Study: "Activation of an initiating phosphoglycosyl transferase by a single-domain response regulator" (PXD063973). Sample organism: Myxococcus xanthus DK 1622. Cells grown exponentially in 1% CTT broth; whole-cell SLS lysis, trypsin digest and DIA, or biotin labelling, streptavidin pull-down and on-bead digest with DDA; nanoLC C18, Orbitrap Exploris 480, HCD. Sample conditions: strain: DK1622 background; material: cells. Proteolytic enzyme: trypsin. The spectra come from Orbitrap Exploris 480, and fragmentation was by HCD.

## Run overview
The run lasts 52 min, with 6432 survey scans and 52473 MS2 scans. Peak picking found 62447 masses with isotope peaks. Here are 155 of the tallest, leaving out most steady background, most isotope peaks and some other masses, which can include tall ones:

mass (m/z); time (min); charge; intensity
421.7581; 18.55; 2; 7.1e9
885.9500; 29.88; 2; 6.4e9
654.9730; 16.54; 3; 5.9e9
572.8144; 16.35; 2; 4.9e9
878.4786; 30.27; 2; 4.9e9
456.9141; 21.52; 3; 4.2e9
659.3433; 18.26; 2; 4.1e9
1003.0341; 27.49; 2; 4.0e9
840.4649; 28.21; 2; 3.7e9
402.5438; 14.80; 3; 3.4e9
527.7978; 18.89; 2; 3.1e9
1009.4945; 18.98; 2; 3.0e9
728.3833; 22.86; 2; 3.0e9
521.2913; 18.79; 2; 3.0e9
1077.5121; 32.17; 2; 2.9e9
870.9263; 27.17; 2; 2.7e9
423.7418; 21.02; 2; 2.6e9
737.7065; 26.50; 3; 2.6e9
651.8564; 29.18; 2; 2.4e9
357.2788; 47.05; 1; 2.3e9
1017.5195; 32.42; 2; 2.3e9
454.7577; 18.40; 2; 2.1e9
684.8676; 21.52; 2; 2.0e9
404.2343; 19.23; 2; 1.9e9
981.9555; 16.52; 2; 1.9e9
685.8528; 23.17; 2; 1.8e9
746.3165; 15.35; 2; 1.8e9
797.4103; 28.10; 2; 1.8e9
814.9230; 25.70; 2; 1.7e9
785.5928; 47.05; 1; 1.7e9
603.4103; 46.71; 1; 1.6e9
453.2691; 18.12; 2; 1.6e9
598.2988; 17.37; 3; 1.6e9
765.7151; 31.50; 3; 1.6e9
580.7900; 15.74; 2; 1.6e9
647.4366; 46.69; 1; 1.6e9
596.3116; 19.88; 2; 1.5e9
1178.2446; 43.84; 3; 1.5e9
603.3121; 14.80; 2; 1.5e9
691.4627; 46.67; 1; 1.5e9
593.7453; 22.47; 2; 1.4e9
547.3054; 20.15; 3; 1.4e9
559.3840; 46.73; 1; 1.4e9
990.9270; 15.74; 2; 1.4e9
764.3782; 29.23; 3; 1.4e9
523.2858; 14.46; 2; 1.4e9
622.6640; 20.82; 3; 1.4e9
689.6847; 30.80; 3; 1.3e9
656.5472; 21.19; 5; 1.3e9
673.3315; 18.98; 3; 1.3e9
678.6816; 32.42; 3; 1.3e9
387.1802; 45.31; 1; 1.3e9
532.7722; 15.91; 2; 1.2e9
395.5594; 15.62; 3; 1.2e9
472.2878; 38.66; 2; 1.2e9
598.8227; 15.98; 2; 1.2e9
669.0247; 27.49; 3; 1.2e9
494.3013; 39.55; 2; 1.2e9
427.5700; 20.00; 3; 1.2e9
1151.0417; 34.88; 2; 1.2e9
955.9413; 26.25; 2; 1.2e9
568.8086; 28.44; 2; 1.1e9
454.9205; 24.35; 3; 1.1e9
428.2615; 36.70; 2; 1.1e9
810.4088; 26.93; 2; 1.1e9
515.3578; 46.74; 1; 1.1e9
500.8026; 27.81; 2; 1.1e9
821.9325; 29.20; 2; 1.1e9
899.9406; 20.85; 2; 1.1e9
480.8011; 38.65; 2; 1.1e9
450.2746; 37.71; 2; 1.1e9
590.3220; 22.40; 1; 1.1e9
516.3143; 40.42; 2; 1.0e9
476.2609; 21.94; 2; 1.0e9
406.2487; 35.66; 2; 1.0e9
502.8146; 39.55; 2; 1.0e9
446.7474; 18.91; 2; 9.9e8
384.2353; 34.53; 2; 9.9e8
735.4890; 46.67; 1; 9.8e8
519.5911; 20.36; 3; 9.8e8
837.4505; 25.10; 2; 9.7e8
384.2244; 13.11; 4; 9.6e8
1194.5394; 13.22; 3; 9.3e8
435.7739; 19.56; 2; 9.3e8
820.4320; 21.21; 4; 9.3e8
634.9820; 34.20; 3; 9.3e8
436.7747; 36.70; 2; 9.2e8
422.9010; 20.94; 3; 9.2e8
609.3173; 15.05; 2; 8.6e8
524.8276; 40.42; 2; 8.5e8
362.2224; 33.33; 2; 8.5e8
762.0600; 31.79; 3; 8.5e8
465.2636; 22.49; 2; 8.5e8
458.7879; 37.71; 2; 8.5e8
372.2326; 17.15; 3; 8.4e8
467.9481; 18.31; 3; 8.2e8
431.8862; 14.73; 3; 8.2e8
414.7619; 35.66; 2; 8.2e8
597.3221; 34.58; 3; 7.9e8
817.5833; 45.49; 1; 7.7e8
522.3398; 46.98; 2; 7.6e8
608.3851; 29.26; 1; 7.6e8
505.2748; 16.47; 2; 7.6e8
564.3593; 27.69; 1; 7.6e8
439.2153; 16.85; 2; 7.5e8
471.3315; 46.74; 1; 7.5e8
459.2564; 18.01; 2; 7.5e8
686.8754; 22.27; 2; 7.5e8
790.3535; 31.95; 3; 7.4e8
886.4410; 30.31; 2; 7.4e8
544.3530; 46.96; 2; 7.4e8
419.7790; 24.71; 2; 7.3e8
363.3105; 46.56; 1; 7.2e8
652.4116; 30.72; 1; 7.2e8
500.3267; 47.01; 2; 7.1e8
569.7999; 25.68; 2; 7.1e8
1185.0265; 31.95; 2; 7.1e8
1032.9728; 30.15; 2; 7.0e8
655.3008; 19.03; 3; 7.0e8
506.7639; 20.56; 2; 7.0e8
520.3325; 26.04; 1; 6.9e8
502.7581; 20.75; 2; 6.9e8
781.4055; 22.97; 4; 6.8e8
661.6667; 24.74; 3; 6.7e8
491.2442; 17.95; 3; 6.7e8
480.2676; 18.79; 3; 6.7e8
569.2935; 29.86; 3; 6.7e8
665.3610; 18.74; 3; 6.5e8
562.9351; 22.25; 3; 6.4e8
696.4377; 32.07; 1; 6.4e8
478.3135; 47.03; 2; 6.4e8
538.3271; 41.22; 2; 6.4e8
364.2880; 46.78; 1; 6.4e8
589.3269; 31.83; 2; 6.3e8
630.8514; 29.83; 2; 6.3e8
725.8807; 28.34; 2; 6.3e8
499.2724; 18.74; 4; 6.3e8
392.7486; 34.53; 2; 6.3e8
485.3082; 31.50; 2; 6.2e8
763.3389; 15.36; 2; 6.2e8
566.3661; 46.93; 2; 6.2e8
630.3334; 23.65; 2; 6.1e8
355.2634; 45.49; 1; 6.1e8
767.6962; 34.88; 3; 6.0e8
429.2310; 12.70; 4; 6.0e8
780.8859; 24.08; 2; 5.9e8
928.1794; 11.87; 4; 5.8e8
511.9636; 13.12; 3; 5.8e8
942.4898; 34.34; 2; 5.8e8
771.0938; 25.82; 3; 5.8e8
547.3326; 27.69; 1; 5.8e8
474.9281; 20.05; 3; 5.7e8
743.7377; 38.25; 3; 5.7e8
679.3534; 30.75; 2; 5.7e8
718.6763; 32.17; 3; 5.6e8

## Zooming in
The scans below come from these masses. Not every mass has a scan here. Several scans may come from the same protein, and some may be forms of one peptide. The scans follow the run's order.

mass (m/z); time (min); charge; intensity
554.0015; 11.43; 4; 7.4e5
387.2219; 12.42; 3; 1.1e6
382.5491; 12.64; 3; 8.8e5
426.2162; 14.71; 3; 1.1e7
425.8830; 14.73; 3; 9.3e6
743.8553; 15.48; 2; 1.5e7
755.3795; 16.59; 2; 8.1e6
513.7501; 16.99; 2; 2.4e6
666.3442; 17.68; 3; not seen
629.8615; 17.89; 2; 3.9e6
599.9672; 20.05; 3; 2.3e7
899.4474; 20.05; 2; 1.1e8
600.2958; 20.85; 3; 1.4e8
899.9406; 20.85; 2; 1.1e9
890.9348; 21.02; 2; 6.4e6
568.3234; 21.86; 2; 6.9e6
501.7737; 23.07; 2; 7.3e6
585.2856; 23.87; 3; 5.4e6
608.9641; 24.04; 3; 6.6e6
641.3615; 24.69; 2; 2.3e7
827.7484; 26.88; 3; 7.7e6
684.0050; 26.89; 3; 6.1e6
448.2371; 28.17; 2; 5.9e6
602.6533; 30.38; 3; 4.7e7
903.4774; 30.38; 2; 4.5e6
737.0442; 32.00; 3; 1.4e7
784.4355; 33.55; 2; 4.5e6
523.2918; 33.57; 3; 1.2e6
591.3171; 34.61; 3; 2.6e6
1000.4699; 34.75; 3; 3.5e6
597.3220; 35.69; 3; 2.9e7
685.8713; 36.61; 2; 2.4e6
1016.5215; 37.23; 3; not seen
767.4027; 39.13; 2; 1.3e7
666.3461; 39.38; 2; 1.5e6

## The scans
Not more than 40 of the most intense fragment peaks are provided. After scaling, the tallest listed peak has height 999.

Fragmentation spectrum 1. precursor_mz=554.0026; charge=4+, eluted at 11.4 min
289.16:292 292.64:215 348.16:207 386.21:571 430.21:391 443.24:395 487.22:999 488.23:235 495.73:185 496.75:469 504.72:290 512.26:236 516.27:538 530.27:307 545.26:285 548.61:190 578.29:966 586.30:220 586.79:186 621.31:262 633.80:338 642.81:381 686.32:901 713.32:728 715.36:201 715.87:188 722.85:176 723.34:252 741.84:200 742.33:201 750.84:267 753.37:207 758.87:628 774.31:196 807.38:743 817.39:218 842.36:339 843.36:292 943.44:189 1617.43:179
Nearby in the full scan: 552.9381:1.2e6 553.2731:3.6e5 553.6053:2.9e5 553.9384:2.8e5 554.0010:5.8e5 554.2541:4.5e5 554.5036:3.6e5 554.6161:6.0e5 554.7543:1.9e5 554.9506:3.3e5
Candidate: GRTDGPEESEYGKGGYSGPGGR - very high, 99%
From: Outer membrane protein beta-barrel domain-containing protein (MXAN_5686, Q1D0J9)
Explained peaks: [(289.16, "y3 +GGR"), (386.21, "y4 +P"), (443.24, "y5 +G"), (530.27, "y6 +S"), (807.38, "y9 +GGY"), (496.75, "y11²⁺ +GK"), (578.29, "y12²⁺ +Y"), (642.81, "y13²⁺ +E"), (686.32, "y14²⁺ +S"), (750.84, "y15²⁺ +E"), (430.21, "b4"), (487.22, "b5 +G"), (292.64, "b6²⁺ +P"), (713.32, "b7 +E"), (842.36, "b8 +E"), (512.26, "y6-H2O"), (488.23, "y11-NH3²⁺"), (633.80, "y13-H2O²⁺"), (741.84, "y15-H2O²⁺"), (742.33, "y15-NH3²⁺"), (348.16, "b7-H2O²⁺")]

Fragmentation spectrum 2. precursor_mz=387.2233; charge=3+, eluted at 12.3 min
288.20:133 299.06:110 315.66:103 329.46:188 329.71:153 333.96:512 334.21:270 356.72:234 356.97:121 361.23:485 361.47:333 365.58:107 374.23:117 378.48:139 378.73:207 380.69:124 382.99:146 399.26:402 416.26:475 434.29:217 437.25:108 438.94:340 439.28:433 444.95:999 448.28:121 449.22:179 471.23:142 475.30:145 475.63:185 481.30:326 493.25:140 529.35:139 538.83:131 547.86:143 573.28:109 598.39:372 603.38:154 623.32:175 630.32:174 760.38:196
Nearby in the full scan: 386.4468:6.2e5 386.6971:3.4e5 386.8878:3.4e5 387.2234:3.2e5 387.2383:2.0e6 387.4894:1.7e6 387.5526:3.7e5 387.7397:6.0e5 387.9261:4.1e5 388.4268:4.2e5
Candidate: unknown

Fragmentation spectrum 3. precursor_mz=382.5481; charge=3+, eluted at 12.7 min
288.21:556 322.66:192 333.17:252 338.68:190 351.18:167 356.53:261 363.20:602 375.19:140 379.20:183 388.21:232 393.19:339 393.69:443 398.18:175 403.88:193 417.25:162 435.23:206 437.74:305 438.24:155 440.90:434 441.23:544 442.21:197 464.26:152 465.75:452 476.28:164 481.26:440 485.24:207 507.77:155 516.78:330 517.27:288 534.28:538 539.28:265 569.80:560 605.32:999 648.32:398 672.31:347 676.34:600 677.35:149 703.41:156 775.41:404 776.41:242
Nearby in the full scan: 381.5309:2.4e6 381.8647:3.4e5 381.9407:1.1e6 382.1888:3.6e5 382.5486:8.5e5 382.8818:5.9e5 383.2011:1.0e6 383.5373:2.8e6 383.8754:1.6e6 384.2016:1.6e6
Candidate: LASVVHTYQK - very high, 99%
From: Propionyl-CoA carboxylase, alpha subunit (pccA, Q1DDA2)
Explained peaks: [(438.24, "y3 +YQK"), (539.28, "y4 +T"), (676.34, "y5 +H"), (338.68, "y5²⁺"), (775.41, "y6 +V"), (388.21, "y6²⁺"), (437.74, "y7²⁺ +V"), (481.26, "y8²⁺ +S"), (516.78, "y9²⁺ +A"), (379.20, "y6-H2O²⁺"), (507.77, "y9-H2O²⁺")]

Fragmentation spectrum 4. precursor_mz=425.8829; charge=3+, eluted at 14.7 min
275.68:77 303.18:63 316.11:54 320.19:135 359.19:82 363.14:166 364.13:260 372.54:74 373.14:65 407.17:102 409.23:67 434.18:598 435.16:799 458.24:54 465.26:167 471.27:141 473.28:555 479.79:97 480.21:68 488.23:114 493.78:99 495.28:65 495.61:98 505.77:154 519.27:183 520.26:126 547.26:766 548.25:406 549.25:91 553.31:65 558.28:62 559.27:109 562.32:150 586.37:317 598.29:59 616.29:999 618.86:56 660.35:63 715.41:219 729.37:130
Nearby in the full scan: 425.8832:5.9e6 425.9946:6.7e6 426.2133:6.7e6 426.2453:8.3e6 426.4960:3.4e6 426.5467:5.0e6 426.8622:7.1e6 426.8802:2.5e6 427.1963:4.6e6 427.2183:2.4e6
Candidate: QHD(-h2o)ALLGAEDPK - low, 60%
From: Propionyl-CoA carboxylase, alpha subunit (pccA, Q1DDA2), if the peptide is right
Explained peaks: [(359.19, "y3 +DPK"), (488.23, "y4 +E"), (559.27, "y5 +A"), (616.29, "y6 +G"), (729.37, "y7 +L"), (363.14, "b3 +QHD(-h2o)"), (434.18, "b4 +A"), (547.26, "b5 +L"), (660.35, "b6 +L"), (598.29, "y6-H2O"), (519.27, "a5"), (316.11, "AED internal"), (373.14, "GAED internal")]

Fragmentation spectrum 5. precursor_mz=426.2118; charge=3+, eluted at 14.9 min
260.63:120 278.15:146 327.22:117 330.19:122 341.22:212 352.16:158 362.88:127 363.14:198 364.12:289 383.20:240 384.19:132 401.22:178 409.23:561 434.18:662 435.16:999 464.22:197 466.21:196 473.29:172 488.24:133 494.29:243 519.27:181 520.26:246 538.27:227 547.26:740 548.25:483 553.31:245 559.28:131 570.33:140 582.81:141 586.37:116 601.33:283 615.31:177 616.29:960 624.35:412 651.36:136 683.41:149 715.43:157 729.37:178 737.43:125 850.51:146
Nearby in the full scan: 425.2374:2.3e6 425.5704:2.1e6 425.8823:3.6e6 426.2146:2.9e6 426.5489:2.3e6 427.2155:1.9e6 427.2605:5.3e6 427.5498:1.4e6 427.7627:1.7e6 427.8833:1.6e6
Candidate: (pyro)-QHDALLGAEDPK - very high, 99%
From: Propionyl-CoA carboxylase, alpha subunit (pccA, Q1DDA2)
Explained peaks: [(488.24, "y4"), (559.28, "y5 +A"), (616.29, "y6 +G"), (729.37, "y7 +L"), (364.12, "b3 +(pyro)-QHD"), (435.16, "b4 +A"), (548.25, "b5 +L")]

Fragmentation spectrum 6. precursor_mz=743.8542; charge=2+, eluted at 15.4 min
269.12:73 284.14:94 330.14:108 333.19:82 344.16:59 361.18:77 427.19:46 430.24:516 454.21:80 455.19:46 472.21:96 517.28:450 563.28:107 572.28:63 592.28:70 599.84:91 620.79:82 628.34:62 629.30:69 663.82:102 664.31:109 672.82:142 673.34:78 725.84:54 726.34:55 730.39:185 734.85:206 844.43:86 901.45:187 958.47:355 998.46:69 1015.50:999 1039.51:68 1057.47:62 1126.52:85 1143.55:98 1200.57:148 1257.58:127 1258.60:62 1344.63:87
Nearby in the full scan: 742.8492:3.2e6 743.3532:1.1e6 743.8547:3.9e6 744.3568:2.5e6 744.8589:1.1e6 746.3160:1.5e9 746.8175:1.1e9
Candidate: AASGGQGGGNGGVSPWK - very high, 99%
From: Propionyl-CoA carboxylase, alpha subunit (pccA, Q1DDA2)
Explained peaks: [(333.19, "y2 +WK"), (430.24, "y3 +P"), (517.28, "y4 +S"), (730.39, "y7 +GGV"), (844.43, "y8 +N"), (901.45, "y9 +G"), (958.47, "y10 +G"), (1015.50, "y11 +G"), (1143.55, "y12 +Q"), (572.28, "y12²⁺"), (1200.57, "y13 +G"), (1257.58, "y14 +G"), (629.30, "y14²⁺"), (1344.63, "y15 +S"), (672.82, "y15²⁺"), (344.16, "b5"), (472.21, "b6 +Q"), (1057.47, "b14"), (998.46, "y11-NH3"), (1126.52, "y12-NH3"), (563.28, "y12-H2O²⁺"), (592.28, "y13-NH3²⁺"), (620.79, "y14-NH3²⁺"), (663.82, "y15-H2O²⁺"), (664.31, "y15-NH3²⁺"), (269.12, "b4-H2O"), (454.21, "b6-H2O"), (455.19, "b6-NH3"), (734.85, "precursor-H2O²⁺"), (284.14, "PW internal"), (330.14, "SGGQ internal")]

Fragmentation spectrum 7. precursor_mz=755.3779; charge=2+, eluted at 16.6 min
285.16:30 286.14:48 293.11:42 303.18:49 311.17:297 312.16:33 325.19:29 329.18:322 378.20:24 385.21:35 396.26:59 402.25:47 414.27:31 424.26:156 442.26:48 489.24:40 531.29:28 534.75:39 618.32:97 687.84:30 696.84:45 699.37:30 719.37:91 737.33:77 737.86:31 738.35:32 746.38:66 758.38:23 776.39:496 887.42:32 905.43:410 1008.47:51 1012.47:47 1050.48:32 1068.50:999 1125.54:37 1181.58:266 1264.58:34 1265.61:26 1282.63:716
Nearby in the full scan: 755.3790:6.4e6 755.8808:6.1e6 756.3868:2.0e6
Candidate: VQTIYEGTSEVQR - very high, 99%
From: Cyclohex-1-ene-1-carbonyl-CoA dehydrogenase (acdA, Q1D5U6)
Explained peaks: [(303.18, "y2 +QR"), (402.25, "y3 +V"), (531.29, "y4 +E"), (618.32, "y5 +S"), (719.37, "y6 +T"), (776.39, "y7 +G"), (905.43, "y8 +E"), (1068.50, "y9 +Y"), (534.75, "y9²⁺"), (1181.58, "y10 +I"), (1282.63, "y11 +T"), (329.18, "b3 +VQT"), (442.26, "b4 +I"), (758.38, "y7-H2O"), (887.42, "y8-H2O"), (1050.48, "y9-H2O"), (1265.61, "y11-NH3"), (696.84, "y12-H2O²⁺"), (311.17, "b3-H2O"), (424.26, "b4-H2O"), (414.27, "a4"), (746.38, "precursor-H2O²⁺"), (293.11, "YE internal"), (378.20, "TIY internal")]

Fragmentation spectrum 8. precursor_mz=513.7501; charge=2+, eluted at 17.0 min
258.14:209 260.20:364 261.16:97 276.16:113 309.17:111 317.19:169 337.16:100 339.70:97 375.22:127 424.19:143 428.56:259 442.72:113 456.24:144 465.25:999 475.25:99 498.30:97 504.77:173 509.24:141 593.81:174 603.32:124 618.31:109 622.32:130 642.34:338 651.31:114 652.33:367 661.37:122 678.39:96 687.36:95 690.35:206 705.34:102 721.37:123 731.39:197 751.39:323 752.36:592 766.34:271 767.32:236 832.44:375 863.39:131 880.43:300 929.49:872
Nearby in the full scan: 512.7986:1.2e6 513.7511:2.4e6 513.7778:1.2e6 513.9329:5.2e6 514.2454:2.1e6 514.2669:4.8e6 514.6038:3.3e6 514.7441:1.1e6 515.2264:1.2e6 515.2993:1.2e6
Candidate: LFASEMSNK - high, 90%
From: Cyclohex-1-ene-1-carbonyl-CoA dehydrogenase (acdA, Q1D5U6)
Explained peaks: [(261.16, "b2 +LF"), (766.34, "b7")]

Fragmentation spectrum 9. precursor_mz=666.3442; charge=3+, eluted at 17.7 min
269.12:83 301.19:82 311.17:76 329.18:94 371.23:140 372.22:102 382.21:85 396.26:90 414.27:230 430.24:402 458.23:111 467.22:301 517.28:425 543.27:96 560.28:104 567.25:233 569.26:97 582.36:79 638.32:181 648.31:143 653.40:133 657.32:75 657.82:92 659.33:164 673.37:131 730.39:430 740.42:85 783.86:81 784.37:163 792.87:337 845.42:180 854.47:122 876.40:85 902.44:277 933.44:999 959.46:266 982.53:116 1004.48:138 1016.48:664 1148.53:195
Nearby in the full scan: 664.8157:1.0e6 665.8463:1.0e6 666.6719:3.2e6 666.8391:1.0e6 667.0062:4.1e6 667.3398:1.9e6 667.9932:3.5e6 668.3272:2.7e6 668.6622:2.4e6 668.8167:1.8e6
Against scan 6, the neutral mass is about 510.32 Da heavier. Shared peaks include that scan's y3, y4 and y7. Moved by the same mass: that scan's b5 to 854.47 (b10 here), b6 to 982.53 (b11 here).
Candidate: AKTLPAASGGQGGGNGGVSPWK - very high, 99%
From: Propionyl-CoA carboxylase, alpha subunit (pccA, Q1DDA2)
Explained peaks: [(430.24, "y3 +PWK"), (517.28, "y4 +S"), (673.37, "y6 +GV"), (730.39, "y7 +G"), (301.19, "b3 +AKT"), (414.27, "b4 +L"), (582.36, "b6 +PA"), (653.40, "b7 +A"), (740.42, "b8 +S"), (854.47, "b10 +GG"), (982.53, "b11 +Q"), (783.86, "y18-NH3²⁺"), (396.26, "b4-H2O")]
Looks chimeric with: LAGSAPEEANAFR, 2+, precursor 666.83. Ions: b4 329.18, y8 933.44, y9 1004.48, y11 1148.53

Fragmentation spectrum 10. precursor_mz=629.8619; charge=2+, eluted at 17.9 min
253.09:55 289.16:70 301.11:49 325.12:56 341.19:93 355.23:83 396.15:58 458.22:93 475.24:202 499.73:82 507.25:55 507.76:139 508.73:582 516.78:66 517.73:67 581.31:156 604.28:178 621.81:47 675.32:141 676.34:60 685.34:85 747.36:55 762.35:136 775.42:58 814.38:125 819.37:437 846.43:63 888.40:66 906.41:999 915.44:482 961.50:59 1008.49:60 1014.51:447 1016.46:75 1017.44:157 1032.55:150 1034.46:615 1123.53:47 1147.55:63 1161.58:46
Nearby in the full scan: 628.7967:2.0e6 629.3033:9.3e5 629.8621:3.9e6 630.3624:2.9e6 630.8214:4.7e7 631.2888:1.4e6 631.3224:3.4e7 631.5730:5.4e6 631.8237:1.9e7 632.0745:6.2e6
Relative to scan 3, the neutral mass is about 113.09 Da heavier. The peaks in common include scan 3's y5, y6 and y9²⁺.
Candidate: LLASVVHTYQK - low, 60%
From: Propionyl-CoA carboxylase, alpha subunit (pccA, Q1DDA2), if the peptide is right
Explained peaks: [(676.34, "y5"), (775.42, "y6 +V"), (961.50, "y8 +SV"), (1032.55, "y9 +A"), (516.78, "y9²⁺")]

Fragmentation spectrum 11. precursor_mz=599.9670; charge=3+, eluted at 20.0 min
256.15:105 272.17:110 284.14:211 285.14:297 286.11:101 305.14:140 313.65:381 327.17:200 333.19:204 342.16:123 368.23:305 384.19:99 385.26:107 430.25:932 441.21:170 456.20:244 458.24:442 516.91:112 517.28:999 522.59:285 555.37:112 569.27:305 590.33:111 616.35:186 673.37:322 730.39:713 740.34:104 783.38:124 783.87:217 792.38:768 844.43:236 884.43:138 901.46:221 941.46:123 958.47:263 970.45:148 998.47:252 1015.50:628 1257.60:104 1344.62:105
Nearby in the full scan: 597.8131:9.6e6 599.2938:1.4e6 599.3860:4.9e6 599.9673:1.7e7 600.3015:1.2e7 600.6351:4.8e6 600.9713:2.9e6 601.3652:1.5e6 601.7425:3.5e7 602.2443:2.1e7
Against scan 9, this peptide measures about 199.13 Da lighter. Recurring here: that scan's y3, y4, y6 and y7.
Candidate: TLPAASGGQGGGNGGVSPWK - very high, 99%
From: Propionyl-CoA carboxylase, alpha subunit (pccA, Q1DDA2)
Explained peaks: [(333.19, "y2 +WK"), (430.25, "y3 +P"), (517.28, "y4 +S"), (616.35, "y5 +V"), (673.37, "y6 +G"), (730.39, "y7 +G"), (844.43, "y8 +N"), (901.46, "y9 +G"), (958.47, "y10 +G"), (1015.50, "y11 +G"), (1257.60, "y14 +GGQ"), (792.38, "y18²⁺"), (884.43, "y9-NH3"), (998.47, "y11-NH3"), (783.38, "y18-H2O²⁺"), (783.87, "y18-NH3²⁺"), (256.15, "PW-CO internal"), (284.14, "PW internal"), (327.17, "PAAS internal"), (384.19, "PAASG internal"), (441.21, "PAASGG internal")]

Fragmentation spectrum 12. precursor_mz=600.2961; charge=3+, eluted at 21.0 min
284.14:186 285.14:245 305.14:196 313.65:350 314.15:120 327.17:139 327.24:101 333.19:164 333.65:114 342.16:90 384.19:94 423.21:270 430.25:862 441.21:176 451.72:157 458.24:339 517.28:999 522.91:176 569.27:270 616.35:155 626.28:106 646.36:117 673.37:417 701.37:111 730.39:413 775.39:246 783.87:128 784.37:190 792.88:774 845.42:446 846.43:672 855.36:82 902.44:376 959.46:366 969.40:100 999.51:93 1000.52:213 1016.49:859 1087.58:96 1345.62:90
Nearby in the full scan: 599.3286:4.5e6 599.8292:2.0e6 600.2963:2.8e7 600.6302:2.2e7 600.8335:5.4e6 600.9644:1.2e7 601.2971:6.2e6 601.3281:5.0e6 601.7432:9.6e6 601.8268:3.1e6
Against scan 11, the neutral mass is about 0.99 Da heavier. The peaks in common include scan 11's y2, y3, y4, y5, y6 and y7. Shifted by that mass, divided by the ion's charge: that scan's y8 to 845.42, y9 to 902.44, y10 to 959.46, y11 to 1016.49, y18²⁺ to 792.88.
Candidate: TLPAASGGQGGGN(deam)GGVSPWK - very high, 99%
From: Propionyl-CoA carboxylase, alpha subunit (pccA, Q1DDA2)
Explained peaks: [(333.19, "y2 +WK"), (430.25, "y3 +P"), (517.28, "y4 +S"), (616.35, "y5 +V"), (673.37, "y6 +G"), (730.39, "y7 +G"), (845.42, "y8 +N(deam)"), (423.21, "y8²⁺"), (902.44, "y9 +G"), (451.72, "y9²⁺"), (959.46, "y10 +G"), (1016.49, "y11 +G"), (1345.62, "y15"), (792.88, "y18²⁺ +PAA"), (783.87, "y18-H2O²⁺"), (784.37, "y18-NH3²⁺"), (284.14, "PW internal"), (327.17, "PAAS internal"), (384.19, "PAASG internal"), (441.21, "PAASGG internal")]

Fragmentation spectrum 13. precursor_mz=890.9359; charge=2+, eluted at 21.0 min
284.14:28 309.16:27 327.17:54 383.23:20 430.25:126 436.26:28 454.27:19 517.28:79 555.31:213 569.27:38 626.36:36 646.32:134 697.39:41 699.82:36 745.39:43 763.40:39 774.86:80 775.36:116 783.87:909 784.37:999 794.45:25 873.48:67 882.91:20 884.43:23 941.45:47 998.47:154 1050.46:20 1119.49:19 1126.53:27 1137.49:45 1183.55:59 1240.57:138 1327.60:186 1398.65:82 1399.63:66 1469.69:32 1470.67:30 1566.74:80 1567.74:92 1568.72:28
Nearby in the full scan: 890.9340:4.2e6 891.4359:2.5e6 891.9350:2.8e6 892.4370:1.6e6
Compared with scan 11, this peptide measures about 17.02 Da lighter. The peaks in common include scan 11's y3 and y4. Moved by the same mass, divided by the ion's charge: that scan's y9 to 884.43, y10 to 941.45, y11 to 998.47, y14 to 1240.57, y18²⁺ to 783.87.
Candidate: TLPAASGGQGGGN(-nh3)GGVSPWK - moderate, 70%
From: Propionyl-CoA carboxylase, alpha subunit (pccA, Q1DDA2), if the peptide is right
Explained peaks: [(430.25, "y3 +PWK"), (517.28, "y4 +S"), (884.43, "y9"), (941.45, "y10 +G"), (998.47, "y11 +G"), (1126.53, "y12 +Q"), (1183.55, "y13 +G"), (1240.57, "y14 +G"), (1327.60, "y15 +S"), (1398.65, "y16 +A"), (699.82, "y16²⁺"), (1469.69, "y17 +A"), (1566.74, "y18 +P"), (783.87, "y18²⁺"), (383.23, "b4"), (454.27, "b5 +A"), (774.86, "y18-H2O²⁺"), (775.36, "y18-NH3²⁺"), (436.26, "b5-H2O"), (284.14, "PW internal"), (327.17, "PAAS internal"), (784.37, "y18²⁺ iso1"), (1567.74, "y18 iso1")]

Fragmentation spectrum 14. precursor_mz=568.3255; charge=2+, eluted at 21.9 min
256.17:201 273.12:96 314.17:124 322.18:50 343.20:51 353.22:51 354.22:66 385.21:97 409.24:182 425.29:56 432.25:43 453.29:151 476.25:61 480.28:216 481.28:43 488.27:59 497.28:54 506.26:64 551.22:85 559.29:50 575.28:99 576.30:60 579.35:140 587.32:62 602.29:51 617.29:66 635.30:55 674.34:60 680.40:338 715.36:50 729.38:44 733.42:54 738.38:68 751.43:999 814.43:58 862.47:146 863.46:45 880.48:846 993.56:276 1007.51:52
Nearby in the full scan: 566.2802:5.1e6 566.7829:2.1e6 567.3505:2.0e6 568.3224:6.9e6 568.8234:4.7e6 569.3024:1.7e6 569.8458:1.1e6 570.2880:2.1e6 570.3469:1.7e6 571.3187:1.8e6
Candidate: AALEATVAYVK - high, 90%
From: Cyclohex-1-ene-1-carbonyl-CoA dehydrogenase (acdA, Q1D5U6)
Explained peaks: [(409.24, "y3 +YVK"), (480.28, "y4 +A"), (579.35, "y5 +V"), (680.40, "y6 +T"), (751.43, "y7 +A"), (880.48, "y8 +E"), (993.56, "y9 +L"), (256.17, "b3 +AAL"), (385.21, "b4 +E"), (733.42, "y7-H2O"), (862.47, "y8-H2O"), (863.46, "y8-NH3"), (314.17, "ALE internal"), (343.20, "ATVA internal")]

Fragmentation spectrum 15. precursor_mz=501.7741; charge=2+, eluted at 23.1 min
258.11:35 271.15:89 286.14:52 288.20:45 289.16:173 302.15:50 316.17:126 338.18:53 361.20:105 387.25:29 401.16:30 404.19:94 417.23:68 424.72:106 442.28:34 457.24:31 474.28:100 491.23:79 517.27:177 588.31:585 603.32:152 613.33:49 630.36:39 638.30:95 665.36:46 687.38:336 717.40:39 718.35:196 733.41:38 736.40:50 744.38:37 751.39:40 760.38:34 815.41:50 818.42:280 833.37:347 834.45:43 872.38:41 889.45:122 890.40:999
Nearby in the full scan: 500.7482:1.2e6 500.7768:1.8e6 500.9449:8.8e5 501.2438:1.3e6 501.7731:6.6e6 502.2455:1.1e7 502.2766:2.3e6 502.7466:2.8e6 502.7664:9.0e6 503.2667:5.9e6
Candidate: LAMVALDGGR - very high, 99%
From: Cyclohex-1-ene-1-carbonyl-CoA dehydrogenase (acdA, Q1D5U6)
Explained peaks: [(289.16, "y3 +GGR"), (404.19, "y4 +D"), (517.27, "y5 +L"), (588.31, "y6 +A"), (687.38, "y7 +V"), (818.42, "y8 +M"), (889.45, "y9 +A"), (316.17, "b3 +LAM"), (302.15, "AMV internal")]
Looks chimeric with: LGDDELWR, 2+, precursor 502.25. Ions: b3 286.14, y2 361.20, b4 401.16, y3 474.28, y4 603.32, y5 718.35, y6 833.37, y7 890.40

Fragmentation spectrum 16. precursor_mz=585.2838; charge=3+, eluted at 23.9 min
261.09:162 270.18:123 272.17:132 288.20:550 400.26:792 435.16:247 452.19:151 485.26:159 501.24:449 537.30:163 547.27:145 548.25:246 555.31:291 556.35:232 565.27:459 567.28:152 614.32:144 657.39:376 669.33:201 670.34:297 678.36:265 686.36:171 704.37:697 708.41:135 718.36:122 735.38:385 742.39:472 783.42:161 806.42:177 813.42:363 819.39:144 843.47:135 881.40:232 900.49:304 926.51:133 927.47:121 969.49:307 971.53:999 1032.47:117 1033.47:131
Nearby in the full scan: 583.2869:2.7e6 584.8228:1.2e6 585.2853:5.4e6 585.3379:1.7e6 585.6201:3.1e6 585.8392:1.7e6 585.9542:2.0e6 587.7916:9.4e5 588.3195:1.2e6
Candidate: QHDALLGAEDPKLSEM - high, 90%
From: Propionyl-CoA carboxylase, alpha subunit (pccA, Q1DDA2)
Explained peaks: [(704.37, "y6"), (819.39, "y7 +D"), (452.19, "b4"), (565.27, "b5 +L"), (678.36, "b6 +L"), (735.38, "b7 +G"), (806.42, "b8 +A"), (261.09, "y2-H2O"), (686.36, "y6-H2O"), (435.16, "b4-NH3"), (547.27, "b5-H2O"), (548.25, "b5-NH3"), (718.36, "b7-NH3"), (1032.47, "b10-H2O"), (1033.47, "b10-NH3"), (555.31, "PKLSE internal")]

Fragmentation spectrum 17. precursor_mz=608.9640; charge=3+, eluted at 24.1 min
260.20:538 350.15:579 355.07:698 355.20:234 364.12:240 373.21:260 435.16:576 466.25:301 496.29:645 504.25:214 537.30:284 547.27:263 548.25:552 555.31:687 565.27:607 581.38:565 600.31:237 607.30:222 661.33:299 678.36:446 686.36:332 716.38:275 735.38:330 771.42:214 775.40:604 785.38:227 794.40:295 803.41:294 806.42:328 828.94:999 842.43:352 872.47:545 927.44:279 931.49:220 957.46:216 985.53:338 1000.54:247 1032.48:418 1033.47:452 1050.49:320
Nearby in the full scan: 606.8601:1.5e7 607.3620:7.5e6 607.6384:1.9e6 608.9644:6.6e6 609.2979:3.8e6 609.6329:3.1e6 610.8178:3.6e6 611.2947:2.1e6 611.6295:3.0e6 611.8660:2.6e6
Against scan 16, the neutral mass is about 71.04 Da heavier. Shared peaks include that scan's b5, b6, b7 and b8. Moved by the same mass: scan 16's y6 to 775.40 (y7 here).
Candidate: QHDALLGAEDPKLSEMA - high, 90%
From: Propionyl-CoA carboxylase, alpha subunit (pccA, Q1DDA2)
Explained peaks: [(775.40, "y7"), (565.27, "b5"), (678.36, "b6 +L"), (735.38, "b7 +G"), (806.42, "b8 +A"), (1050.49, "b10 +ED"), (364.12, "b3-NH3"), (435.16, "b4-NH3"), (547.27, "b5-H2O"), (548.25, "b5-NH3"), (661.33, "b6-NH3"), (1032.48, "b10-H2O"), (1033.47, "b10-NH3"), (686.36, "b13-NH3²⁺"), (555.31, "PKLSE internal")]

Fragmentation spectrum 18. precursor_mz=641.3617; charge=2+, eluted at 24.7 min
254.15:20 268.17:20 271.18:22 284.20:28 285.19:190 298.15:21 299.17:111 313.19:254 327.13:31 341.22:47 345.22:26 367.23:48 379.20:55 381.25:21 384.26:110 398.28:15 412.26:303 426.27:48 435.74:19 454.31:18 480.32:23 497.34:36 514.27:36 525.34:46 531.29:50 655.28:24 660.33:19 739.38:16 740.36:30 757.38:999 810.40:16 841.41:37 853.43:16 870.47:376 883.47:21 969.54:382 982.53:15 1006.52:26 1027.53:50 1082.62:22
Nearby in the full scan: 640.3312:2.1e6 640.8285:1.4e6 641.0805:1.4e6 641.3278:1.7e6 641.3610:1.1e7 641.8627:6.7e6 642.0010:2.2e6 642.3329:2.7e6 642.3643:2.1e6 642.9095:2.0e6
Candidate: AGAIVIPEGEGLR - very high, 99%
From: Outer membrane protein beta-barrel domain-containing protein (MXAN_5686, Q1D0J9)
Explained peaks: [(345.22, "y3 +GLR"), (531.29, "y5 +GE"), (660.33, "y6 +E"), (757.38, "y7 +P"), (379.20, "y7²⁺"), (870.47, "y8 +I"), (435.74, "y8²⁺"), (969.54, "y9 +V"), (1082.62, "y10 +I"), (313.19, "b4"), (412.26, "b5 +V"), (525.34, "b6 +I"), (271.18, "y2-NH3"), (739.38, "y7-H2O"), (740.36, "y7-NH3"), (853.43, "y8-NH3"), (285.19, "a4"), (384.26, "a5"), (497.34, "a6"), (284.20, "AIV internal"), (341.22, "GAIV internal")]

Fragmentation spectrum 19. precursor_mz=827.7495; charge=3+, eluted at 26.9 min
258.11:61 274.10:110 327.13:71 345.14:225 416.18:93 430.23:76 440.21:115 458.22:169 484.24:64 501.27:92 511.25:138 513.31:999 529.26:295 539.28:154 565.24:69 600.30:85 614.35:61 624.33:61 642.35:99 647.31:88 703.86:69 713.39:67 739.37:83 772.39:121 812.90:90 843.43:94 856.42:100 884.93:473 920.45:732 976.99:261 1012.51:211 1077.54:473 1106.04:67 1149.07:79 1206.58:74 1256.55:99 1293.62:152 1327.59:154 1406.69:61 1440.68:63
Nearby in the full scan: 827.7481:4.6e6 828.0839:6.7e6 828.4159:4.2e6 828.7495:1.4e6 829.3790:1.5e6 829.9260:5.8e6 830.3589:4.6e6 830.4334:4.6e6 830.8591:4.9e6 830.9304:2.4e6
Candidate: LASGEAIAGSFALSEPHAGSDPGALR - very high, 99%
From: Cyclohex-1-ene-1-carbonyl-CoA dehydrogenase (acdA, Q1D5U6)
Explained peaks: [(513.31, "y5"), (772.39, "y8 +GSD"), (843.43, "y9 +A"), (1077.54, "y11 +PH"), (539.28, "y11²⁺"), (1206.58, "y12 +E"), (1293.62, "y13 +S"), (647.31, "y13²⁺"), (1406.69, "y14 +L"), (703.86, "y14²⁺"), (739.37, "y15²⁺ +A"), (812.90, "y16²⁺ +F"), (856.42, "y17²⁺ +S"), (884.93, "y18²⁺ +G"), (920.45, "y19²⁺ +A"), (976.99, "y20²⁺ +I"), (1012.51, "y21²⁺ +A"), (1149.07, "y24²⁺ +SGE"), (458.22, "b5"), (529.26, "b6 +A"), (642.35, "b7 +I"), (713.39, "b8 +A"), (440.21, "b5-H2O"), (511.25, "b6-H2O"), (624.33, "b7-H2O"), (430.23, "a5"), (501.27, "a6"), (614.35, "a7"), (258.11, "GEA internal"), (274.10, "SGE internal"), (345.14, "ASGE internal"), (565.24, "PHAGSD internal")]

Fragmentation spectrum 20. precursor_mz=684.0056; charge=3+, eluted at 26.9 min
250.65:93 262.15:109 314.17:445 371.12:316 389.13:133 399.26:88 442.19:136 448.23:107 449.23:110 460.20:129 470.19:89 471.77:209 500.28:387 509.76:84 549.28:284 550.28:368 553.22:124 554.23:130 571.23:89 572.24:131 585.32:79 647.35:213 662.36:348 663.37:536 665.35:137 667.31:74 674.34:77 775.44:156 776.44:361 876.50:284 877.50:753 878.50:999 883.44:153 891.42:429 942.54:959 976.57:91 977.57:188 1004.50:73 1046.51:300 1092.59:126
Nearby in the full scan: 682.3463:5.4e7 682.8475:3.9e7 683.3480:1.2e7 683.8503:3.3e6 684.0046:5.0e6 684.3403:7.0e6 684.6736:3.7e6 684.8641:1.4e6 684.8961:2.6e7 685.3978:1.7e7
Candidate: AVQLHGGYGYIDEFPVER - high, 90%
From: Cyclohex-1-ene-1-carbonyl-CoA dehydrogenase (acdA, Q1D5U6)
Explained peaks: [(500.28, "y4"), (250.65, "y4²⁺"), (647.35, "y5 +F"), (891.42, "y7 +DE"), (1004.50, "y8 +I"), (883.44, "b9"), (1046.51, "b10 +Y")]

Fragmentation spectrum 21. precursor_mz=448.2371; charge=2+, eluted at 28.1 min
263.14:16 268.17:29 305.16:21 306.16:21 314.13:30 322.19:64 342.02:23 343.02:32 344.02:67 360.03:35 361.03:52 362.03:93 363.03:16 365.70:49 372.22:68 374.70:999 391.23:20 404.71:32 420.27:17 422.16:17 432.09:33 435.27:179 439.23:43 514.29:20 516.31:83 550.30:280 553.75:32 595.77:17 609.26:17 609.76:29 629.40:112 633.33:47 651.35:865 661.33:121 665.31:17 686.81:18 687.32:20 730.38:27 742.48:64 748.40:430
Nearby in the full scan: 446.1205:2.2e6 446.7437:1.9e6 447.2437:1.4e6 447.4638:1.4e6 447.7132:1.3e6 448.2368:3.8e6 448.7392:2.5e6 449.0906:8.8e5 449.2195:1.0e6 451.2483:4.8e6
Candidate: FPTDLFR - very high, 99%
From: Cyclohex-1-ene-1-carbonyl-CoA dehydrogenase (acdA, Q1D5U6)
Explained peaks: [(322.19, "y2 +FR"), (435.27, "y3 +L"), (550.30, "y4 +D"), (651.35, "y5 +T"), (748.40, "y6 +P"), (374.70, "y6²⁺"), (305.16, "y2-NH3"), (633.33, "y5-H2O"), (730.38, "y6-H2O"), (365.70, "y6-H2O²⁺"), (439.23, "precursor-H2O²⁺"), (314.13, "PTD internal")]

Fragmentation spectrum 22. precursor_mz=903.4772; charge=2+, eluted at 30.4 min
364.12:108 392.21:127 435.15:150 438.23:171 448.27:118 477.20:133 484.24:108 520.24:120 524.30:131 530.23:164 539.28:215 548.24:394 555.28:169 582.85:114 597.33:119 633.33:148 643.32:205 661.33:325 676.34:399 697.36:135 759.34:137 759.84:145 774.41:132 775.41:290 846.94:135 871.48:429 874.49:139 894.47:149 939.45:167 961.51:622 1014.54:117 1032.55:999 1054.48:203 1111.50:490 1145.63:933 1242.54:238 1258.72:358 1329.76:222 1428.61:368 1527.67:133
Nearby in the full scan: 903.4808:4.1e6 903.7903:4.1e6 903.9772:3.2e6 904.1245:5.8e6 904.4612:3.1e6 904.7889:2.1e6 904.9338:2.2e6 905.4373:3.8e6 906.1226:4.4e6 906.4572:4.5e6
Relative to scan 3, the neutral mass is about 660.32 Da heavier. Shared peaks include that scan's y3, y4, y5 and y6. Moved by the same mass, divided by the ion's charge: that scan's y9²⁺ to 846.94 (y15²⁺ here).
Candidate: LSEM(ox)ALLASVVHTYQK - very high, 99%
From: Propionyl-CoA carboxylase, alpha subunit (pccA, Q1DDA2)
Explained peaks: [(438.23, "y3 +YQK"), (539.28, "y4 +T"), (676.34, "y5 +H"), (775.41, "y6 +V"), (874.49, "y7 +V"), (961.51, "y8 +S"), (1032.55, "y9 +A"), (1145.63, "y10 +L"), (1258.72, "y11 +L"), (1329.76, "y12 +A"), (846.94, "y15²⁺ +SEM(ox)"), (477.20, "b4"), (548.24, "b5 +A"), (661.33, "b6 +L"), (774.41, "b7 +L"), (1014.54, "y9-H2O"), (484.24, "b5-CH4SO"), (530.23, "b5-H2O"), (597.33, "b6-CH4SO"), (643.32, "b6-H2O"), (520.24, "a5"), (633.33, "a6"), (871.48, "precursor-CH4SO²⁺"), (894.47, "precursor-H2O²⁺"), (364.12, "SEM(ox) internal"), (435.15, "SEM(ox)A internal")]

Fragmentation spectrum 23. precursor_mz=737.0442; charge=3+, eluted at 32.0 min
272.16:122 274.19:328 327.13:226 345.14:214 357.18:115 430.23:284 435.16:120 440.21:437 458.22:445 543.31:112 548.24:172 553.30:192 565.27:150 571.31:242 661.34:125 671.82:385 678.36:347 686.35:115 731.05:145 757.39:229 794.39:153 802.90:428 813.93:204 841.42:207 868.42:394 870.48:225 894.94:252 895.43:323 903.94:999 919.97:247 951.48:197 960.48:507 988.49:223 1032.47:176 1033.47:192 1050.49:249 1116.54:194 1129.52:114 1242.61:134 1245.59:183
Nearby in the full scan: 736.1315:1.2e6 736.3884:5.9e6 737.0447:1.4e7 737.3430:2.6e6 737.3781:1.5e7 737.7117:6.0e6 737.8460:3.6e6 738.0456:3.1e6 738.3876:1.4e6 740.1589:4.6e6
Compared with scan 17, this peptide measures about 384.24 Da heavier. The peaks in common include scan 17's b5, b6 and b10.
Candidate: QHDALLGAEDPKLSEMALLAS - high, 90%
From: Propionyl-CoA carboxylase, alpha subunit (pccA, Q1DDA2)
Explained peaks: [(565.27, "b5"), (678.36, "b6 +L"), (1050.49, "b10"), (802.90, "b15²⁺"), (868.42, "b16²⁺ +M"), (903.94, "b17²⁺ +A"), (960.48, "b18²⁺ +L"), (272.16, "y3-H2O"), (435.16, "b4-NH3"), (548.24, "b5-NH3"), (1032.47, "b10-H2O"), (1033.47, "b10-NH3"), (1129.52, "b11-H2O"), (686.35, "b13-NH3²⁺"), (794.39, "b15-NH3²⁺"), (894.94, "b17-H2O²⁺"), (895.43, "b17-NH3²⁺"), (951.48, "b18-H2O²⁺")]

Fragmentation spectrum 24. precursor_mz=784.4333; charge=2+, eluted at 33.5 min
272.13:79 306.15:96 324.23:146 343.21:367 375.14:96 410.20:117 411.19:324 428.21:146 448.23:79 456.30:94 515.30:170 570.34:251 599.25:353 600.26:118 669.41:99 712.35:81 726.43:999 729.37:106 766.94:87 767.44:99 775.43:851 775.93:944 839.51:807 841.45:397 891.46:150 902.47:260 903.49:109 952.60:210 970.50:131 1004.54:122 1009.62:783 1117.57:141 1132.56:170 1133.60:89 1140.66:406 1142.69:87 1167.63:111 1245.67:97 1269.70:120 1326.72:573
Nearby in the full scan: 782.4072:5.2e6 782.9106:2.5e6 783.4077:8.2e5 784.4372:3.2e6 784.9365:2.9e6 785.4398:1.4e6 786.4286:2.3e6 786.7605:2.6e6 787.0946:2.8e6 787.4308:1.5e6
Candidate: QLGEMGLLGVNLPAR - very high, 99%
From: Cyclohex-1-ene-1-carbonyl-CoA dehydrogenase (acdA, Q1D5U6)
Explained peaks: [(343.21, "y3 +PAR"), (456.30, "y4 +L"), (570.34, "y5 +N"), (669.41, "y6 +V"), (726.43, "y7 +G"), (839.51, "y8 +L"), (952.60, "y9 +L"), (1009.62, "y10 +G"), (1140.66, "y11 +M"), (1269.70, "y12 +E"), (1326.72, "y13 +G"), (428.21, "b4"), (729.37, "b7 +MGL"), (410.20, "b4-H2O"), (411.19, "b4-NH3"), (599.25, "b6-NH3"), (775.43, "precursor-H2O²⁺"), (775.93, "precursor-NH3²⁺"), (375.14, "GEMG internal")]

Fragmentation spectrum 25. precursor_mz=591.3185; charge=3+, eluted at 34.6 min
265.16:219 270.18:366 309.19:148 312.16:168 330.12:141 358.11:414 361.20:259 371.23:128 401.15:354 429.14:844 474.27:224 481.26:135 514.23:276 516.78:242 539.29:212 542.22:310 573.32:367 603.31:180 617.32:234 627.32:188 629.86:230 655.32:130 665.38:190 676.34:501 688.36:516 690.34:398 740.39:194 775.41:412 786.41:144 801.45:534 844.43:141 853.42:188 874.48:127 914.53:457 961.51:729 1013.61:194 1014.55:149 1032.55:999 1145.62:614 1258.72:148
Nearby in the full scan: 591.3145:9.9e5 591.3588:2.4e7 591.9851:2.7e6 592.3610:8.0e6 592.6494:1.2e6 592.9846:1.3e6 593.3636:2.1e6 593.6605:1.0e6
Relative to scan 22, this peptide measures about 34.01 Da lighter. The peaks in common include that scan's y4, y5, y6, y7, y8, y9, y10 and y11. Moved by the same mass: scan 22's b5 to 514.23, b6 to 627.32, b7 to 740.39.
Candidate: LSE(-h2o)MALLASVVHTYQK - moderate, 80%; LS(-h2o)EMALLASVVHTYQK - very low, 10%
From: Propionyl-CoA carboxylase, alpha subunit (pccA, Q1DDA2)
Explained peaks (first sequence): [(539.29, "y4"), (676.34, "y5 +H"), (775.41, "y6 +V"), (874.48, "y7 +V"), (961.51, "y8 +S"), (481.26, "y8²⁺"), (1032.55, "y9 +A"), (516.78, "y9²⁺"), (1145.62, "y10 +L"), (573.32, "y10²⁺"), (1258.72, "y11 +L"), (629.86, "y11²⁺"), (665.38, "y12²⁺ +A"), (786.41, "y14²⁺ +E(-h2o)M"), (312.16, "b3 +LSE(-h2o)"), (514.23, "b5 +MA"), (627.32, "b6 +L"), (740.39, "b7 +L"), (330.12, "SE(-h2o)M internal"), (371.23, "LASV internal"), (401.15, "SE(-h2o)MA internal")]

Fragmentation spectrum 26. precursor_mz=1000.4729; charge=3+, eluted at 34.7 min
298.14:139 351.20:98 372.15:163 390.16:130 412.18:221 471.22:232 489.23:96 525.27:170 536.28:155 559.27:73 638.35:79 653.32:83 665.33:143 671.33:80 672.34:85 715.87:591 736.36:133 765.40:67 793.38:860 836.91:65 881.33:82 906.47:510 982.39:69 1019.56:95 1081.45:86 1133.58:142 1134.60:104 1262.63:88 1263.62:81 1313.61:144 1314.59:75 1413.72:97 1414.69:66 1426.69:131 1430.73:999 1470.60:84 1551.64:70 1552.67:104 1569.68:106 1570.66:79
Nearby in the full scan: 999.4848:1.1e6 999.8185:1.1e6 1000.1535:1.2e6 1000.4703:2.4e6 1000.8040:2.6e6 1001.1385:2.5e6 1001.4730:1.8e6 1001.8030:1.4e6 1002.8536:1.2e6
Candidate: SSNTVSLTFEDC(cam)EVPAENLLGAEGQGFK - high, 90%
From: Cyclohex-1-ene-1-carbonyl-CoA dehydrogenase (acdA, Q1D5U6)
Explained peaks: [(351.20, "y3 +GFK"), (536.28, "y5 +GQ"), (665.33, "y6 +E"), (736.36, "y7 +A"), (793.38, "y8 +G"), (906.47, "y9 +L"), (1019.56, "y10 +L"), (1133.58, "y11 +N"), (1262.63, "y12 +E"), (1430.73, "y14 +PA"), (715.87, "y14²⁺"), (765.40, "y15²⁺ +V"), (390.16, "b4"), (489.23, "b5 +V"), (1470.60, "b13"), (1569.68, "b14 +V"), (1413.72, "y14-NH3"), (372.15, "b4-H2O"), (471.22, "b5-H2O"), (671.33, "b7-H2O"), (1551.64, "b14-H2O"), (1552.67, "b14-NH3"), (298.14, "PAE internal"), (412.18, "PAEN internal"), (525.27, "PAENL internal")]

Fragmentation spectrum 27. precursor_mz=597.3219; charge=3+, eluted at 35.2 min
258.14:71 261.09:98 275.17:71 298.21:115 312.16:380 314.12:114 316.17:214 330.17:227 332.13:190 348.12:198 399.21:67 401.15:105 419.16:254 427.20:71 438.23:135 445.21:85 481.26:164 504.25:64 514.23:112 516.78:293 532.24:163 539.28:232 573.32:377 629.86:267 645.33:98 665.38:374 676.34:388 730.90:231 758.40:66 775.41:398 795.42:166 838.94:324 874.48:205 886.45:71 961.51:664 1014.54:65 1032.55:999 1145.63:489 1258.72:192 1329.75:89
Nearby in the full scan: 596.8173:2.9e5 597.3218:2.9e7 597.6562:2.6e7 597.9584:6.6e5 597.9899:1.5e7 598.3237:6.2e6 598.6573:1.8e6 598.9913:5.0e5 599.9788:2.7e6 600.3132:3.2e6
Against scan 22, this peptide measures about 16.00 Da lighter. The peaks in common include scan 22's y5, y6, y7, y8, y9, y10, y11 and y12. Moved by the same mass, divided by the ion's charge: that scan's b5 to 532.24, b6 to 645.33, y15²⁺ to 838.94.
Candidate: LSEMALLASVVHTYQK - very high, 99%
From: Propionyl-CoA carboxylase, alpha subunit (pccA, Q1DDA2)
Explained peaks: [(275.17, "y2 +QK"), (438.23, "y3 +Y"), (539.28, "y4 +T"), (676.34, "y5 +H"), (775.41, "y6 +V"), (874.48, "y7 +V"), (961.51, "y8 +S"), (481.26, "y8²⁺"), (1032.55, "y9 +A"), (516.78, "y9²⁺"), (1145.63, "y10 +L"), (573.32, "y10²⁺"), (1258.72, "y11 +L"), (629.86, "y11²⁺"), (1329.75, "y12 +A"), (665.38, "y12²⁺"), (730.90, "y13²⁺ +M"), (795.42, "y14²⁺ +E"), (838.94, "y15²⁺ +S"), (330.17, "b3 +LSE"), (532.24, "b5 +MA"), (645.33, "b6 +L"), (258.14, "y2-NH3"), (1014.54, "y9-H2O"), (312.16, "b3-H2O"), (514.23, "b5-H2O"), (504.25, "a5"), (261.09, "EM internal"), (298.21, "ALL internal"), (314.12, "EMA-H2O internal"), (316.17, "MAL internal"), (332.13, "EMA internal"), (348.12, "SEM internal"), (419.16, "SEMA internal"), (445.21, "EMAL internal")]

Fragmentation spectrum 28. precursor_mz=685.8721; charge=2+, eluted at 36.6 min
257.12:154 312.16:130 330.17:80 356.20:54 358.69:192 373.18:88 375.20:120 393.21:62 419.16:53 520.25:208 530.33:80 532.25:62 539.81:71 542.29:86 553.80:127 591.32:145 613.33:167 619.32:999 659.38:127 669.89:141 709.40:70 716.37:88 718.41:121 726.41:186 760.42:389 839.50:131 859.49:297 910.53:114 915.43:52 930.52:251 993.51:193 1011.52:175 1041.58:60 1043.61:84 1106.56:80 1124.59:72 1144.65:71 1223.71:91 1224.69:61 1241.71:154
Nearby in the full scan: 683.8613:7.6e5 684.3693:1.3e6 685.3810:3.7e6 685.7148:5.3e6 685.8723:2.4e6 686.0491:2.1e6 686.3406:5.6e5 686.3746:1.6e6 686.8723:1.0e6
Against scan 27, the neutral mass is about 419.21 Da lighter. Shared peaks include scan 27's b3 and b5. Moved by the same mass: that scan's y5 to 257.12 (y2 here), y6 to 356.20 (y3 here), y8 to 542.29 (y5 here), y9 to 613.33 (y6 here), y10 to 726.41 (y7 here).
Candidate: LSEMALLASVVHT - very high, 99%
From: Propionyl-CoA carboxylase, alpha subunit (pccA, Q1DDA2)
Explained peaks: [(257.12, "y2 +HT"), (356.20, "y3 +V"), (542.29, "y5 +SV"), (613.33, "y6 +A"), (726.41, "y7 +L"), (839.50, "y8 +L"), (910.53, "y9 +A"), (1041.58, "y10 +M"), (330.17, "b3 +LSE"), (532.25, "b5 +MA"), (312.16, "b3-H2O"), (419.16, "SEMA internal")]

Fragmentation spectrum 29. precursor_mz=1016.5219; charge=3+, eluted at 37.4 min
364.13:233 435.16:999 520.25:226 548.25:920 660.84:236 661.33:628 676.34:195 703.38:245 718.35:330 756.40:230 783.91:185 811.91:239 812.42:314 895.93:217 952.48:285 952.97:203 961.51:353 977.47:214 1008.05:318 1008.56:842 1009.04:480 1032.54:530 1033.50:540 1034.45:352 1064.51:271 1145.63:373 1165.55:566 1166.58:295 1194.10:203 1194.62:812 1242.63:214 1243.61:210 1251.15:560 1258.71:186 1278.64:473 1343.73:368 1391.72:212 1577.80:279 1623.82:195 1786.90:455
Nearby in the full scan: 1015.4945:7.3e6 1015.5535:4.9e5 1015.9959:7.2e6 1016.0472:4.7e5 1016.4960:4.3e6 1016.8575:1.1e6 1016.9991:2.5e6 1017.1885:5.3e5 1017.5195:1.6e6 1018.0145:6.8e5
Compared with scan 5, this peptide measures about 1770.93 Da heavier. Recurring here: that scan's b3, b4 and b5.
Candidate: (pyro)-QHDALLGAEDPKLSEMALLASVVHTYQK - high, 90%
From: Propionyl-CoA carboxylase, alpha subunit (pccA, Q1DDA2)
Explained peaks: [(676.34, "y5"), (961.51, "y8 +SVV"), (1032.54, "y9 +A"), (1145.63, "y10 +L"), (1258.71, "y11 +L"), (1008.05, "y18²⁺"), (1194.10, "y22²⁺"), (364.13, "b3 +(pyro)-QHD"), (435.16, "b4 +A"), (548.25, "b5 +L"), (661.33, "b6 +L"), (718.35, "b7 +G"), (1391.72, "y26-NH3²⁺"), (520.25, "a5")]

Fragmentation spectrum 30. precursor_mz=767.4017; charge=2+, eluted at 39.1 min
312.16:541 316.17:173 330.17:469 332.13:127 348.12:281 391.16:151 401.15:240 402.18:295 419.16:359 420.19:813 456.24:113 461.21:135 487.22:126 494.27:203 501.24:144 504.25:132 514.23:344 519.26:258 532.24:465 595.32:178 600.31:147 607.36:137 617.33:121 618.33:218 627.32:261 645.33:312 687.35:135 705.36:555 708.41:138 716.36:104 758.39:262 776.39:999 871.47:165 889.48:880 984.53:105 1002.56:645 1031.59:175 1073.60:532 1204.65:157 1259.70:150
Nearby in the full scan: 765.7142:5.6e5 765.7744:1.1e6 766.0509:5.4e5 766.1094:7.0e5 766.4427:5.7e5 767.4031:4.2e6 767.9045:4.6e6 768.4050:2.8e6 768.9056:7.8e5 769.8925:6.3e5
Compared with scan 28, this peptide measures about 163.06 Da heavier. Shared peaks include scan 28's b3 and b5. Shifted by that mass: that scan's y2 to 420.19 (y3 here), y3 to 519.26 (y4 here), y5 to 705.36 (y6 here), y6 to 776.39 (y7 here), y7 to 889.48 (y8 here).
Candidate: LSEMALLASVVHTY - very high, 99%
From: Propionyl-CoA carboxylase, alpha subunit (pccA, Q1DDA2)
Explained peaks: [(420.19, "y3 +HTY"), (519.26, "y4 +V"), (618.33, "y5 +V"), (705.36, "y6 +S"), (776.39, "y7 +A"), (889.48, "y8 +L"), (1002.56, "y9 +L"), (1073.60, "y10 +A"), (1204.65, "y11 +M"), (330.17, "b3 +LSE"), (461.21, "b4 +M"), (532.24, "b5 +A"), (645.33, "b6 +L"), (402.18, "y3-H2O"), (501.24, "y4-H2O"), (600.31, "y5-H2O"), (687.35, "y6-H2O"), (871.47, "y8-H2O"), (312.16, "b3-H2O"), (627.32, "b6-H2O"), (617.33, "b12-H2O²⁺"), (504.25, "a5"), (758.39, "precursor-H2O²⁺"), (316.17, "MAL internal"), (332.13, "EMA internal"), (348.12, "SEM internal"), (419.16, "SEMA internal")]

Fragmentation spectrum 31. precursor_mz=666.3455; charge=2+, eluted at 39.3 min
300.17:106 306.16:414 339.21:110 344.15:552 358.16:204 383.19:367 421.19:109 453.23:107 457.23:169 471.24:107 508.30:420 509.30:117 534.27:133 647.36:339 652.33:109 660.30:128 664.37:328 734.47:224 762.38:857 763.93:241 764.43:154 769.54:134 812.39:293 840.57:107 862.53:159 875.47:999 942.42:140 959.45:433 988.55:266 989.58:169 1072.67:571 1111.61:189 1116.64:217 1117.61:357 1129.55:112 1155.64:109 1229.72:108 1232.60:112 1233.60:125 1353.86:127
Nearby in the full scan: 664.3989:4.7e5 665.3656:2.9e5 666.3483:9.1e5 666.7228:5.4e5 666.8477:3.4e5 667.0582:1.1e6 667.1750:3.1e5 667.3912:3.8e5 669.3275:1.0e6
Candidate: VDELLDLLDMR - very high, 99%
From: Sodium ABC tranporter ATP-binding protein NatA (natA, Q1CXC9)
Explained peaks: [(306.16, "y2 +MR"), (421.19, "y3 +D"), (534.27, "y4 +L"), (647.36, "y5 +L"), (762.38, "y6 +D"), (875.47, "y7 +L"), (988.55, "y8 +L"), (1232.60, "y10 +DE"), (344.15, "b3 +VDE"), (457.23, "b4 +L"), (358.16, "DEL internal"), (471.24, "DELL internal"), (1233.60, "y10 iso1")]
Looks chimeric with: VYPGLDPALPLQLLPHVR, 3+, precursor 666.72. Ions: y4 508.30, y6 734.47, y7 862.53, y9 1072.67

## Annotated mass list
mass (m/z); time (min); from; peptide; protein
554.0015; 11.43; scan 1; GRTDGPEESEYGKGGYSGPGGR; Outer membrane protein beta-barrel domain-containing protein (Q1D0J9)
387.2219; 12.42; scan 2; unlabelled; -
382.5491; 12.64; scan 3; LASVVHTYQK; pccA
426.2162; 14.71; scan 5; (pyro)-QHDALLGAEDPK; pccA
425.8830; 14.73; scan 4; QHD(-h2o)ALLGAEDPK (uncertain); pccA, if the peptide is right
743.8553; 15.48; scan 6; AASGGQGGGNGGVSPWK; pccA
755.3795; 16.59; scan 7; VQTIYEGTSEVQR; acdA
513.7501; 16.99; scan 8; LFASEMSNK; acdA
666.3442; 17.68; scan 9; AKTLPAASGGQGGGNGGVSPWK; pccA
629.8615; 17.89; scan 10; LLASVVHTYQK (uncertain); pccA, if the peptide is right
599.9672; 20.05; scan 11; TLPAASGGQGGGNGGVSPWK; pccA
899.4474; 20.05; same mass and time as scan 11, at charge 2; TLPAASGGQGGGNGGVSPWK; pccA
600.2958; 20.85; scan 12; TLPAASGGQGGGN(deam)GGVSPWK; pccA
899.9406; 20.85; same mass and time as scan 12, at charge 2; TLPAASGGQGGGN(deam)GGVSPWK; pccA
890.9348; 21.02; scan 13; TLPAASGGQGGGN(-nh3)GGVSPWK (uncertain); pccA, if the peptide is right
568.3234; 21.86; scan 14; AALEATVAYVK; acdA
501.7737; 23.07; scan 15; LAMVALDGGR; acdA
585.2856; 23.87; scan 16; QHDALLGAEDPKLSEM; pccA
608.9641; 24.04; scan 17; QHDALLGAEDPKLSEMA; pccA
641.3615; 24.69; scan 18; AGAIVIPEGEGLR; Outer membrane protein beta-barrel domain-containing protein (Q1D0J9)
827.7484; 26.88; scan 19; LASGEAIAGSFALSEPHAGSDPGALR; acdA
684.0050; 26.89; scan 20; AVQLHGGYGYIDEFPVER; acdA
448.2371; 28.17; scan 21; FPTDLFR; acdA
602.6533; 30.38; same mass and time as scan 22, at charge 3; LSEM(ox)ALLASVVHTYQK; pccA
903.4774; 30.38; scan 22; LSEM(ox)ALLASVVHTYQK; pccA
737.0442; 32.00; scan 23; QHDALLGAEDPKLSEMALLAS; pccA
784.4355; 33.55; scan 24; QLGEMGLLGVNLPAR; acdA
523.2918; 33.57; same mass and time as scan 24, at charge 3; QLGEMGLLGVNLPAR; acdA
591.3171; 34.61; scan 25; LSE(-h2o)MALLASVVHTYQK (site uncertain); pccA
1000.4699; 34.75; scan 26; SSNTVSLTFEDC(cam)EVPAENLLGAEGQGFK; acdA
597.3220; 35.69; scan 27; LSEMALLASVVHTYQK; pccA
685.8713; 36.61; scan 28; LSEMALLASVVHT; pccA
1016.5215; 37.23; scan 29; (pyro)-QHDALLGAEDPKLSEMALLASVVHTYQK; pccA
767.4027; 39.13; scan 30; LSEMALLASVVHTY; pccA
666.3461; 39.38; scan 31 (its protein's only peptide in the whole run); VDELLDLLDMR; natA (rests on one peptide)

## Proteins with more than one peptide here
- Scans 1 and 18: 2 peptides of Outer membrane protein beta-barrel domain-containing protein (MXAN_5686, Q1D0J9). These scans cover residues 28-49 and 128-140 of its 188 residues.
- Scans 3, 5, 6, 9, 11, 12, 16, 17, 22, 23, 25, 27, 28, 29 and 30: 12 peptides of Propionyl-CoA carboxylase, alpha subunit (pccA, Q1DDA2). These scans cover residues 445-472 and 477-498 of its 505 residues. Scans 4, 10 and 13 may belong here too.
- Scans 7, 8, 14, 15, 19, 20, 21, 24 and 26: 9 peptides of Cyclohex-1-ene-1-carbonyl-CoA dehydrogenase (acdA, Q1D5U6). These scans cover residues 37-58, 113-138, 205-242, 255-265, 320-328, 333-350 and 357-369 of its 381 residues.